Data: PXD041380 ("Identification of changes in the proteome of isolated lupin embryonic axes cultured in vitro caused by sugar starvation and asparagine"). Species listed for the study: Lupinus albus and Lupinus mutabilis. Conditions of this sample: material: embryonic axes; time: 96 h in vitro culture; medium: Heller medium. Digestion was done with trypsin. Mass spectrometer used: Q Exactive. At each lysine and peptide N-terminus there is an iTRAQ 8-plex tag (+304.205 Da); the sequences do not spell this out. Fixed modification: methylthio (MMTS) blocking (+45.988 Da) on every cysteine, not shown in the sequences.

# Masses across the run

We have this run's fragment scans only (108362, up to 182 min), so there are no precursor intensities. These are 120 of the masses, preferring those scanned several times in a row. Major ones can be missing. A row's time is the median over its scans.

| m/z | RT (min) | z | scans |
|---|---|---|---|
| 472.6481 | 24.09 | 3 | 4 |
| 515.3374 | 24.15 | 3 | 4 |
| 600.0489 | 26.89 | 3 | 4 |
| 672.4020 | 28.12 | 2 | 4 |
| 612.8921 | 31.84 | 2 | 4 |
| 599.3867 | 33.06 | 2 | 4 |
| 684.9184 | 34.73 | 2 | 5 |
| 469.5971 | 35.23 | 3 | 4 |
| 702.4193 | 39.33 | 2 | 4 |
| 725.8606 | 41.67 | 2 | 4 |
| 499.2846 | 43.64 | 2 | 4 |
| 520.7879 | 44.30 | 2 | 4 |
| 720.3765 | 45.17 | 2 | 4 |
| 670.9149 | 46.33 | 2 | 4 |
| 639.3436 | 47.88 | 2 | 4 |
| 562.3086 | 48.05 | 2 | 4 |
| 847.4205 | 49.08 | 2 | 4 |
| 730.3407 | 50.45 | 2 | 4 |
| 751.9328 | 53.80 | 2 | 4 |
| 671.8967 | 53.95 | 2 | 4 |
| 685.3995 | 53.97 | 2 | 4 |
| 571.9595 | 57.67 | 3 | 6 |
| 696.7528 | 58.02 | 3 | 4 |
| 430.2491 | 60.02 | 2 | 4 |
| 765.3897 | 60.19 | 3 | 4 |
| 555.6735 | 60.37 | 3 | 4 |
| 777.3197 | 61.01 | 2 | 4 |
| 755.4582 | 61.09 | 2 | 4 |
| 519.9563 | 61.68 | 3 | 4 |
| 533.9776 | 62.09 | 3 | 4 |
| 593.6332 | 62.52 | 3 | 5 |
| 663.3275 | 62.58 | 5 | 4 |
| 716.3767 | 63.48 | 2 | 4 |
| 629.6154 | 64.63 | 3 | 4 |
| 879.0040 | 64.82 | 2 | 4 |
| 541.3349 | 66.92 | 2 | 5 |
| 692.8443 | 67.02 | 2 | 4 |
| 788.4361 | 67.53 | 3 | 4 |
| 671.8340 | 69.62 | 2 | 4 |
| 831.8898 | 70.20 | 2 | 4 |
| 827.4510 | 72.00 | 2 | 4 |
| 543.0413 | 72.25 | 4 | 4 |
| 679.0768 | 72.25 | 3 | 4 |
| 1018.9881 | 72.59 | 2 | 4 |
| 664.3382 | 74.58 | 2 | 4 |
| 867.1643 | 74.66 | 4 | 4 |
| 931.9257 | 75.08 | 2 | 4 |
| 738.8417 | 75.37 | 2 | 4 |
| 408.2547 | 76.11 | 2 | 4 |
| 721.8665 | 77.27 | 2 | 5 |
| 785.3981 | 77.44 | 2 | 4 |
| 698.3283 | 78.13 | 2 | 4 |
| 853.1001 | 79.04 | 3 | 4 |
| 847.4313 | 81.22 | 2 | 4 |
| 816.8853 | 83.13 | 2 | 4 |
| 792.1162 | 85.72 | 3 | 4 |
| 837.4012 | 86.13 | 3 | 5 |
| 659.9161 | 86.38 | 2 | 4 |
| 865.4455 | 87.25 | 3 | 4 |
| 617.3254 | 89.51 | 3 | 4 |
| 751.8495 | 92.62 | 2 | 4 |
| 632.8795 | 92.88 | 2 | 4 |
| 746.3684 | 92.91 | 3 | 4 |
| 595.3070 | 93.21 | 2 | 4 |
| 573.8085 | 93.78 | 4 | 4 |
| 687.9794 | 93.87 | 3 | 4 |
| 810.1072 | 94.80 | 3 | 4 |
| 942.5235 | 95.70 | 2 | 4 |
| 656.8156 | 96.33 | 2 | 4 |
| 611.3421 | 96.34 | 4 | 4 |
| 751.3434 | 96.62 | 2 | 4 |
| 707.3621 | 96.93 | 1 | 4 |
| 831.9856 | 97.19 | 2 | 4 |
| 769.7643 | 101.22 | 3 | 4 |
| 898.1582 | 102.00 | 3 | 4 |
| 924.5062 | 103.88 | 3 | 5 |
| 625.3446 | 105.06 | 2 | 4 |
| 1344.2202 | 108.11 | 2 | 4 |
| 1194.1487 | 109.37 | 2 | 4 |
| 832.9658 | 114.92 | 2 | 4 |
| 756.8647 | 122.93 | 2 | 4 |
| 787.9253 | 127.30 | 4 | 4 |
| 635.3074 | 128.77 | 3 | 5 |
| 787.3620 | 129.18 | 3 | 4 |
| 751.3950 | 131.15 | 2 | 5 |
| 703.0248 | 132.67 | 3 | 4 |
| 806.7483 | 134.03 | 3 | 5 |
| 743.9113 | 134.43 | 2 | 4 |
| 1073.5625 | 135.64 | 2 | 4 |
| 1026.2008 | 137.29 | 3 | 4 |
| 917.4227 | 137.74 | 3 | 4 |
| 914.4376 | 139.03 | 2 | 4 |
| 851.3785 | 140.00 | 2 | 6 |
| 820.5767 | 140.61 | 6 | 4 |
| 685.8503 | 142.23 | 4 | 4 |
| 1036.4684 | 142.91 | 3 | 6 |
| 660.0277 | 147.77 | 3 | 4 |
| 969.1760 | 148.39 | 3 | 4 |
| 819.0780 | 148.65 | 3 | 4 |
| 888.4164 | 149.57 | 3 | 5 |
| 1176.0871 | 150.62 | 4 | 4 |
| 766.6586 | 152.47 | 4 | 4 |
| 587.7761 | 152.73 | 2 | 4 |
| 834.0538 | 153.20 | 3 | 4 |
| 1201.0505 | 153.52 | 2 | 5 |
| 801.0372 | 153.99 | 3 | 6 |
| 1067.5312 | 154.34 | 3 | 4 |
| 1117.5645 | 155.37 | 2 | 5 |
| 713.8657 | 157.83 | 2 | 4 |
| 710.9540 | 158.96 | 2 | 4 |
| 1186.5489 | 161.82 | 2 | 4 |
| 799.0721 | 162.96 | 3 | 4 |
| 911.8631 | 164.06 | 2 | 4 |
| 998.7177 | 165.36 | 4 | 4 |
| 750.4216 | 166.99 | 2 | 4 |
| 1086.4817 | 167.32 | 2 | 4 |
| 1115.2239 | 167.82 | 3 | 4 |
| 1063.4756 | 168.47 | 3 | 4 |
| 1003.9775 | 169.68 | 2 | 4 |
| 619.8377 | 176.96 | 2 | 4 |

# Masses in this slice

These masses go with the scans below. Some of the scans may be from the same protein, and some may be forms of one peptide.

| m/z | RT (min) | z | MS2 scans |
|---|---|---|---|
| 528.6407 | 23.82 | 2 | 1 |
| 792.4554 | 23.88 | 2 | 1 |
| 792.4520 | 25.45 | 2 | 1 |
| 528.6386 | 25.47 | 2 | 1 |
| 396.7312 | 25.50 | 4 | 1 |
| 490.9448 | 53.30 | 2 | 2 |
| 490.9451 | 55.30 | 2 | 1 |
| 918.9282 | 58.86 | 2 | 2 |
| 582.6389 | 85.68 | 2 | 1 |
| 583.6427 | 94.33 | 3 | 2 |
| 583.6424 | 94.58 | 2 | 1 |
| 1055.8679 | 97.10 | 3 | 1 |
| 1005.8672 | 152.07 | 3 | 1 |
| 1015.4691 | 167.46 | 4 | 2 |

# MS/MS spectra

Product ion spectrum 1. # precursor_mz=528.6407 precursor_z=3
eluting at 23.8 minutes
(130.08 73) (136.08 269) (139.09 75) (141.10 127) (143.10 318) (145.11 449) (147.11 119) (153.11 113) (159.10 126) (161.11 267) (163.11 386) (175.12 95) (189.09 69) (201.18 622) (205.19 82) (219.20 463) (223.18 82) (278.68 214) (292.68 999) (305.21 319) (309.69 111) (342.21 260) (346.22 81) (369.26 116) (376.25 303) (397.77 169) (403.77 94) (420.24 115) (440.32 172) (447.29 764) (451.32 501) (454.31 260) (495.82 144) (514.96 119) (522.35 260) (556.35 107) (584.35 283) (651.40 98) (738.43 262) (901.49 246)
Interpretation: AAHVYSEAK
Assignment confidence: 0.99
Source protein: Putative galactokinase, UDP-glucose 4-epimerase (Lalb_Chr12g0200801, A0A6A4PMN1, Lupinus albus)
Peak assignments:
mz,ion
136.08,Y immonium
292.68,b3++
305.21,tag ion
342.21,b4++
376.25,b1+
447.29,b2+
451.32,y1+
522.35,y2+
556.35,a3+
584.35,b3+
651.40,y3+
738.43,y4+
901.49,y5+

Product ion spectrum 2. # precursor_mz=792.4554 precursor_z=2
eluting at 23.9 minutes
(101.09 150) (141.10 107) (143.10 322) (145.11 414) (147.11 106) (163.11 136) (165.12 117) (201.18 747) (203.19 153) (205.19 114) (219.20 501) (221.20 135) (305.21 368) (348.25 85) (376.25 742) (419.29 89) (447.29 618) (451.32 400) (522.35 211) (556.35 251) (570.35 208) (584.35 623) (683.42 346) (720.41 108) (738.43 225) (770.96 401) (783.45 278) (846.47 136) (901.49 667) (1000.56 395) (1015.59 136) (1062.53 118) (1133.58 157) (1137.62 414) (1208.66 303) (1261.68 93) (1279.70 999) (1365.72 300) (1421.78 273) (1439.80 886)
The same neutral mass as scan 1, in a different charge state and at about the same time. The peaks in common include scan 1's b1+, b2+, b3+, y1+, y2+, y4+ and y5+.
Interpretation: AAHVYSEAK
Assignment confidence: 0.99
Source protein: Putative galactokinase, UDP-glucose 4-epimerase (Lalb_Chr12g0200801, A0A6A4PMN1, Lupinus albus)
Peak assignments:
mz,ion
305.21,tag ion
348.25,a1+
376.25,b1+
419.29,a2+
447.29,b2+
451.32,y1+
522.35,y2+
556.35,a3+
584.35,b3+
683.42,b4+
738.43,y4+
783.45,p-H2O++
846.47,b5+
901.49,y5+
1000.56,y6+
1133.58,b8+
1137.62,y7+
1208.66,y8+

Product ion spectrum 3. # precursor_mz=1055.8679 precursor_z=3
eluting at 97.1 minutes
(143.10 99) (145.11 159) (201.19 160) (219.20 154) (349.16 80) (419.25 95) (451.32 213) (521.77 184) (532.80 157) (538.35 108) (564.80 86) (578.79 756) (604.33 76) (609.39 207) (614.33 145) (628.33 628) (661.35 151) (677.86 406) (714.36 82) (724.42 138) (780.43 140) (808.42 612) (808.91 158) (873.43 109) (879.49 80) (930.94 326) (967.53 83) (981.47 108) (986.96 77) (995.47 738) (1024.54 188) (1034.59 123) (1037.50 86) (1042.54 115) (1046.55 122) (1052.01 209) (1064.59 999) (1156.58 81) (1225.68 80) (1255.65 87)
Interpretation: unassigned
Some peaks fit a peptide that may have been co-isolated: NNAGFPHNVVFDEDEIPSGVDASK, charge 3, m/z 1056.20; its peaks: y1+ 451.32, y2+ 538.35, b3+ 604.33, y3+ 609.39, b4+ 661.35, y4+ 724.42, b5+ 808.42, y7+ 967.53, b7+ 1042.54, y8+ 1064.59, b8+ 1156.58, b9+ 1255.65

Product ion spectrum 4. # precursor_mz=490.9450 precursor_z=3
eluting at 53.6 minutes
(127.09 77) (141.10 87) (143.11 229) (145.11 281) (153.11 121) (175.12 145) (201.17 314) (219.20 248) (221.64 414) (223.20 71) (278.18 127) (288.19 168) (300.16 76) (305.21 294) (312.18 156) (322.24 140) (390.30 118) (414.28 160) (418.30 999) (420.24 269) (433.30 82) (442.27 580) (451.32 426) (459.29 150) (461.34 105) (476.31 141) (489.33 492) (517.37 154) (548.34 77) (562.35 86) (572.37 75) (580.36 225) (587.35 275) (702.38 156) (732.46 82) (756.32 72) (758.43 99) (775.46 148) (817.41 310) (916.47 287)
Interpretation: HIVDDGLELR
Assignment confidence: 0.99
Source protein: Cullin-associated NEDD8-dissociated protein 1 (Lalb_Chr18g0061171, A0A6A4NXW7, Lupinus albus)
Peak assignments:
mz,ion
175.12,y1+
221.64,b1++
278.18,b2++
300.16,internal GLE
305.21,tag ion
414.28,a1+
442.27,b1+
587.35,y5+
702.38,y6+
817.41,y7+
916.47,y8+

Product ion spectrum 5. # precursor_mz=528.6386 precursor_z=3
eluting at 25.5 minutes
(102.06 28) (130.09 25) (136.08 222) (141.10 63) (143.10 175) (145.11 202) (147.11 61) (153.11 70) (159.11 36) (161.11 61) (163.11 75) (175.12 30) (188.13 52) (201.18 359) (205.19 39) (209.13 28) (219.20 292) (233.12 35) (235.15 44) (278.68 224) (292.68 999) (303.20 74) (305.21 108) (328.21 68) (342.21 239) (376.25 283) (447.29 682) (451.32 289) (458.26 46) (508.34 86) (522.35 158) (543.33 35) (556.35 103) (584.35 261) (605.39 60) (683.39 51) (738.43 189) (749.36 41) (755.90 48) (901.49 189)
Same neutral mass as scan 2, at another charge, but 2 min later. Shared peaks include that scan's b1+, b2+, b3+, y1+, y2+, y4+ and y5+.
Interpretation: AAHVYSEAK
Assignment confidence: 0.99
Source protein: Putative galactokinase, UDP-glucose 4-epimerase (Lalb_Chr12g0200801, A0A6A4PMN1, Lupinus albus)
Peak assignments:
mz,ion
102.06,E immonium
292.68,b3++
305.21,tag ion
342.21,b4++
376.25,b1+
447.29,b2+
451.32,y1+
458.26,b6-H2O++
522.35,y2+
556.35,a3+
584.35,b3+
738.43,y4+
901.49,y5+

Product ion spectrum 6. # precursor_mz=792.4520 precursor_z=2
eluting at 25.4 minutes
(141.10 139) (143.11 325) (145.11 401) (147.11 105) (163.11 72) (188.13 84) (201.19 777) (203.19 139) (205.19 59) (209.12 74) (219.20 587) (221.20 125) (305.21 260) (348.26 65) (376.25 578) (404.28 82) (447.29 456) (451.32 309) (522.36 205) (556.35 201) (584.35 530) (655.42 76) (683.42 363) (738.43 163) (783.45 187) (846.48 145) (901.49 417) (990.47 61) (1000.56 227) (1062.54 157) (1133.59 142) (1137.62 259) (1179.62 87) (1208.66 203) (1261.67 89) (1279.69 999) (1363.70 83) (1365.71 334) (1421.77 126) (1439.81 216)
The same neutral mass as scan 5, in a different charge state and at about the same time. Shared peaks include scan 5's b1+, b2+, b3+, y1+, y2+, y4+ and y5+.
Interpretation: AAHVYSEAK
Assignment confidence: 0.99
Source protein: Putative galactokinase, UDP-glucose 4-epimerase (Lalb_Chr12g0200801, A0A6A4PMN1, Lupinus albus)
Peak assignments:
mz,ion
305.21,tag ion
348.26,a1+
376.25,b1+
447.29,b2+
451.32,y1+
522.36,y2+
556.35,a3+
584.35,b3+
655.42,a4+
683.42,b4+
738.43,y4+
783.45,p-H2O++
846.48,b5+
901.49,y5+
1000.56,y6+
1062.54,b7+
1133.59,b8+
1137.62,y7+
1208.66,y8+

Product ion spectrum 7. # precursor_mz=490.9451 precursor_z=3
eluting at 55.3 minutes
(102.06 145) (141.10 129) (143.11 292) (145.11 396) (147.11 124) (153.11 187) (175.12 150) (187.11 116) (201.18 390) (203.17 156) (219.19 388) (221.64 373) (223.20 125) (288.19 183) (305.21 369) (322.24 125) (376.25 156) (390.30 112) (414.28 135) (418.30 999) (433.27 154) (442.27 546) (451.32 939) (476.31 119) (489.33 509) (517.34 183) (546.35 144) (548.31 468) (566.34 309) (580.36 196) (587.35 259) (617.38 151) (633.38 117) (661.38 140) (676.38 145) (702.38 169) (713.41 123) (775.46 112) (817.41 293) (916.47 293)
The same precursor as scan 4, but 2 min later. The peaks in common include scan 4's b1+, b1++, y1+, y5+, y6+, y7+ and y8+.
Interpretation: HIVDDGLELR
Assignment confidence: 0.99
Source protein: Cullin-associated NEDD8-dissociated protein 1 (Lalb_Chr18g0061171, A0A6A4NXW7, Lupinus albus)
Peak assignments:
mz,ion
175.12,y1+
221.64,b1++
305.21,tag ion
414.28,a1+
442.27,b1+
587.35,y5+
702.38,y6+
817.41,y7+
916.47,y8+

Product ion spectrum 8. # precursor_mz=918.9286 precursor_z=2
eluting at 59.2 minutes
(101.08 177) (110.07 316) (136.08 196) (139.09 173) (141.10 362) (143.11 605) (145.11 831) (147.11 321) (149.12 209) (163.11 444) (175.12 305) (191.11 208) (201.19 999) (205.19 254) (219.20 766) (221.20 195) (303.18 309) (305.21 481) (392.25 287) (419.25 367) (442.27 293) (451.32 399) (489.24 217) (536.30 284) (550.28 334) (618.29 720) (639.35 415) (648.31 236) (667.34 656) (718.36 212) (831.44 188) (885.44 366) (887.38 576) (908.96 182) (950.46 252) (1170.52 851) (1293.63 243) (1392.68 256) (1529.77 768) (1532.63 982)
Interpretation: SSGMPWPGDEGEQR
Assignment confidence: 0.99
Source protein: Putative alpha-glucan, water dikinase (Lalb_Chr16g0392241, A0A6A4PAR8, Lupinus albus)
Peak assignments:
mz,ion
175.12,y1+
303.18,y2+
305.21,tag ion
392.25,b1+
489.24,y4+
536.30,b3+
618.29,y5+
639.35,a4+
667.34,b4+
887.38,y8+
950.46,b6+
1170.52,y10+

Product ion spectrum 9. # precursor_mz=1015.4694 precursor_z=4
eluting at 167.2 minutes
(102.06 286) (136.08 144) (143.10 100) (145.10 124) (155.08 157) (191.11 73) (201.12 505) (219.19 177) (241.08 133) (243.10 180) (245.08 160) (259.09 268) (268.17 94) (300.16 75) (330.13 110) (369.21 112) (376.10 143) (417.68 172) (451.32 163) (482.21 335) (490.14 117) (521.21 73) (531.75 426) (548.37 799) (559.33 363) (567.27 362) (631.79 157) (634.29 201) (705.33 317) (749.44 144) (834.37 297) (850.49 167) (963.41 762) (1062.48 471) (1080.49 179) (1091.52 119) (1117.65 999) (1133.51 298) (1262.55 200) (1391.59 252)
Interpretation: unidentified

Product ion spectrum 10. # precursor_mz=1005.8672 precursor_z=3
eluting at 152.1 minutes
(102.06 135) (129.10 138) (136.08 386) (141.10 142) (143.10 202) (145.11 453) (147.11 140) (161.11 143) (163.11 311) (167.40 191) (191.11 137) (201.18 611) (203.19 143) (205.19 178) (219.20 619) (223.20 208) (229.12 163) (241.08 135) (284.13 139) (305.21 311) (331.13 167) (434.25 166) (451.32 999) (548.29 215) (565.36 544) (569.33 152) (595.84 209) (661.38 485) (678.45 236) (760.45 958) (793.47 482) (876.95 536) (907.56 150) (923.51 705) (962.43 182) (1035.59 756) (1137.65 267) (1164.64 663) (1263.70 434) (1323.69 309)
Interpretation: ENLVYLTADSENVVEELDLNK
Assignment confidence: 0.99
Source protein: tRNA (guanine(9)-N(1))-methyltransferase (Lalb_Chr18g0057311, A0A6A5P0A5, Lupinus albus)
Peak assignments:
mz,ion
136.08,Y immonium
305.21,tag ion
434.25,b1+
451.32,y1+
548.29,b2+
565.36,y2+
661.38,b3+
678.45,y3+
760.45,b4+
793.47,y4+
923.51,b5+
1035.59,y6+
1137.65,b7+
1164.64,y7+
1263.70,y8+
1323.69,b9+

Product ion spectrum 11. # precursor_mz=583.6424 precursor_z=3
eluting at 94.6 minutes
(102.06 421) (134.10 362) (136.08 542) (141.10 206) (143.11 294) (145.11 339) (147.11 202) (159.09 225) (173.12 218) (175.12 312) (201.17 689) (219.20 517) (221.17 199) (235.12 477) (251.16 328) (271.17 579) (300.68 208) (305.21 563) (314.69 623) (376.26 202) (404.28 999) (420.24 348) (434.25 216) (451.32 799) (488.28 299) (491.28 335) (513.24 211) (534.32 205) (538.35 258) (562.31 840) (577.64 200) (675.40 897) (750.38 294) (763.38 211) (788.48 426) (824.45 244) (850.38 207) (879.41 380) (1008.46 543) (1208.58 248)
Interpretation: VHSIEEFDEALR
Assignment confidence: 0.99
Source protein: Putative monodehydroascorbate reductase (NADH) (Lalb_Chr03g0033571, A0A6A5PGZ5, Lupinus albus)
Peak assignments:
mz,ion
175.12,y1+
271.17,b2++
314.69,b3++
404.28,b1+
488.28,y4+
491.28,b6-H2O++
577.64,p-H2O+++
750.38,y6+
879.41,y7+
1008.46,y8+
1208.58,y10+

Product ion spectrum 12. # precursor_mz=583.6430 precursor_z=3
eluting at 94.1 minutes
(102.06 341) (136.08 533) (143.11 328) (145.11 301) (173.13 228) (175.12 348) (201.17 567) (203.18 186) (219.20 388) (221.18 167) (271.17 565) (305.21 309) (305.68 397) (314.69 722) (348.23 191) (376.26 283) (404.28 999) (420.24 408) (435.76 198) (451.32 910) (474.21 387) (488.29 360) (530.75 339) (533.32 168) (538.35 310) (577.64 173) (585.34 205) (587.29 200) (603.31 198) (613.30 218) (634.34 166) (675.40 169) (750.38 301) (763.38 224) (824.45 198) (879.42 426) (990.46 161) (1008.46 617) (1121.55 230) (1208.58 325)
The same precursor as scan 11. Recurring here: scan 11's b2++, b3++, y1+, y4+, y6+, y7+, y8+ and y10+.
Interpretation: VHSIEEFDEALR
Assignment confidence: 0.99
Source protein: Putative monodehydroascorbate reductase (NADH) (Lalb_Chr03g0033571, A0A6A5PGZ5, Lupinus albus)
Peak assignments:
mz,ion
175.12,y1+
271.17,b2++
305.21,tag ion
305.68,b3-H2O++
314.69,b3++
404.28,b1+
435.76,b5++
488.29,y4+
577.64,p-H2O+++
603.31,y5+
750.38,y6+
879.42,y7+
990.46,y8-H2O+
1008.46,y8+
1121.55,y9+
1208.58,y10+

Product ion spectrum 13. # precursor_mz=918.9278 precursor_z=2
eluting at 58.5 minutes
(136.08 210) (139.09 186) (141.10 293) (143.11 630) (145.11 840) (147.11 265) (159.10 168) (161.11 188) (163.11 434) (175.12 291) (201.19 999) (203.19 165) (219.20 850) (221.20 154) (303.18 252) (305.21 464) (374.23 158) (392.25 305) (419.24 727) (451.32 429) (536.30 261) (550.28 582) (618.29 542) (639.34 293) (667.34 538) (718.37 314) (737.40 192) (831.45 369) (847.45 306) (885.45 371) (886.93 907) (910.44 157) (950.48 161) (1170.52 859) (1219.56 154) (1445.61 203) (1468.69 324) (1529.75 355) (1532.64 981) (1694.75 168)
Same precursor as scan 8. Shared peaks include scan 8's b1+, b3+, b4+, b6+, y1+, y2+, y5+ and y10+.
Interpretation: SSGMPWPGDEGEQR
Assignment confidence: 0.99
Source protein: Putative alpha-glucan, water dikinase (Lalb_Chr16g0392241, A0A6A4PAR8, Lupinus albus)
Peak assignments:
mz,ion
175.12,y1+
303.18,y2+
305.21,tag ion
392.25,b1+
536.30,b3+
618.29,y5+
639.34,a4+
667.34,b4+
950.48,b6+
1170.52,y10+
1219.56,b9+
1445.61,y13+

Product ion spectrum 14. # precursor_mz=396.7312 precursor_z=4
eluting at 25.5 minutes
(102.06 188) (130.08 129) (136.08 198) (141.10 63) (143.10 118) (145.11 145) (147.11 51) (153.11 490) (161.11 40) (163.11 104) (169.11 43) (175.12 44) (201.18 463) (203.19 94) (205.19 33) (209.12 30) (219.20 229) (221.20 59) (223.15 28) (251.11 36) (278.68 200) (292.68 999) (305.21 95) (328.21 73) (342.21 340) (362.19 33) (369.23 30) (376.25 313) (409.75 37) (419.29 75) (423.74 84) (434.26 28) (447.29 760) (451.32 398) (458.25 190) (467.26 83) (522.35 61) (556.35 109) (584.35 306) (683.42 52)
Same neutral mass as scan 2, at another charge, but 2 min later. Shared peaks include scan 2's b1+, b2+, b3+, b4+, y1+ and y2+.
Interpretation: AAHVYSEAK
Assignment confidence: 0.99
Source protein: Putative galactokinase, UDP-glucose 4-epimerase (Lalb_Chr12g0200801, A0A6A4PMN1, Lupinus albus)
Peak assignments:
mz,ion
136.08,Y immonium
292.68,b3++
305.21,tag ion
342.21,b4++
376.25,b1+
419.29,a2+
423.74,b5++
447.29,b2+
451.32,y1+
458.25,b6-H2O++
467.26,b6++
522.35,y2+
556.35,a3+
584.35,b3+
683.42,b4+

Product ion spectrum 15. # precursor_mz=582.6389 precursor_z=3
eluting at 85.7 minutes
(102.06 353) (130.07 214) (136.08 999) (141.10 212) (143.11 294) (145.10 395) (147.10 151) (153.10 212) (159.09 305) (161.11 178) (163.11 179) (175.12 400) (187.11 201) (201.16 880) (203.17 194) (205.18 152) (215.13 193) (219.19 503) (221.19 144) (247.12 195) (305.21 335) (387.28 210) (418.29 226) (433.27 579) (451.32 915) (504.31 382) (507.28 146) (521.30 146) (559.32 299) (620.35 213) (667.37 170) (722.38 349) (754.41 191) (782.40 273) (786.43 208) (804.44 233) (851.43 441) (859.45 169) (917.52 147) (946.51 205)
Interpretation: QAYN(deam)LEYGDVLR
Assignment confidence: 0.98
Source protein: Putative rmlC-like jelly roll protein (Lalb_Chr22g0356821, A0A6A4NGL5, Lupinus albus)
Peak assignments:
mz,ion
136.08,Y immonium
175.12,y1+
305.21,tag ion
387.28,y3+
433.27,b1+
504.31,b2+
559.32,y5+
667.37,b3+
722.38,y6+
754.41,a4+
782.40,b4+
851.43,y7+
946.51,y8-H2O+

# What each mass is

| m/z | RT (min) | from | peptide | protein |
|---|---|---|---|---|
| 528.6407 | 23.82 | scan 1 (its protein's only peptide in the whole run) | AAHVYSEAK | Putative galactokinase, UDP-glucose 4-epimerase (A0A6A4PMN1) (rests on one peptide) |
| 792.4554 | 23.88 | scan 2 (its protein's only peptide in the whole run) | AAHVYSEAK | Putative galactokinase, UDP-glucose 4-epimerase (A0A6A4PMN1) (rests on one peptide) |
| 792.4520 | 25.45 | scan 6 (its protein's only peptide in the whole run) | AAHVYSEAK | Putative galactokinase, UDP-glucose 4-epimerase (A0A6A4PMN1) (rests on one peptide) |
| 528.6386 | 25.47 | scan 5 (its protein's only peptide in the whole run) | AAHVYSEAK | Putative galactokinase, UDP-glucose 4-epimerase (A0A6A4PMN1) (rests on one peptide) |
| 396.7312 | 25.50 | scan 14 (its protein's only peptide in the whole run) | AAHVYSEAK | Putative galactokinase, UDP-glucose 4-epimerase (A0A6A4PMN1) (rests on one peptide) |
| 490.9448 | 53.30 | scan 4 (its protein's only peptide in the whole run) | HIVDDGLELR | Cullin-associated NEDD8-dissociated protein 1 (A0A6A4NXW7) (rests on one peptide) |
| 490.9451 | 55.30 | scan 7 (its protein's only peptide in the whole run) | HIVDDGLELR | Cullin-associated NEDD8-dissociated protein 1 (A0A6A4NXW7) (rests on one peptide) |
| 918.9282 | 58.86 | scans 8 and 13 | SSGMPWPGDEGEQR | Putative alpha-glucan, water dikinase (A0A6A4PAR8) |
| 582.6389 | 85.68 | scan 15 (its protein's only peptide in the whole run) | QAYN(deam)LEYGDVLR | Putative rmlC-like jelly roll protein (A0A6A4NGL5) (rests on one peptide) |
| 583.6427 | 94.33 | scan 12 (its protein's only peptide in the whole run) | VHSIEEFDEALR | Putative monodehydroascorbate reductase (NADH) (A0A6A5PGZ5) (rests on one peptide) |
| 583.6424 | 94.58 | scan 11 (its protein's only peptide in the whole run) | VHSIEEFDEALR | Putative monodehydroascorbate reductase (NADH) (A0A6A5PGZ5) (rests on one peptide) |
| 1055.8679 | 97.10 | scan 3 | unlabelled | - |
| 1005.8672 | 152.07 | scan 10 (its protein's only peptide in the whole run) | ENLVYLTADSENVVEELDLNK | tRNA (guanine(9)-N(1))-methyltransferase (A0A6A5P0A5) (rests on one peptide) |
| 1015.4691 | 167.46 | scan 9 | unlabelled | - |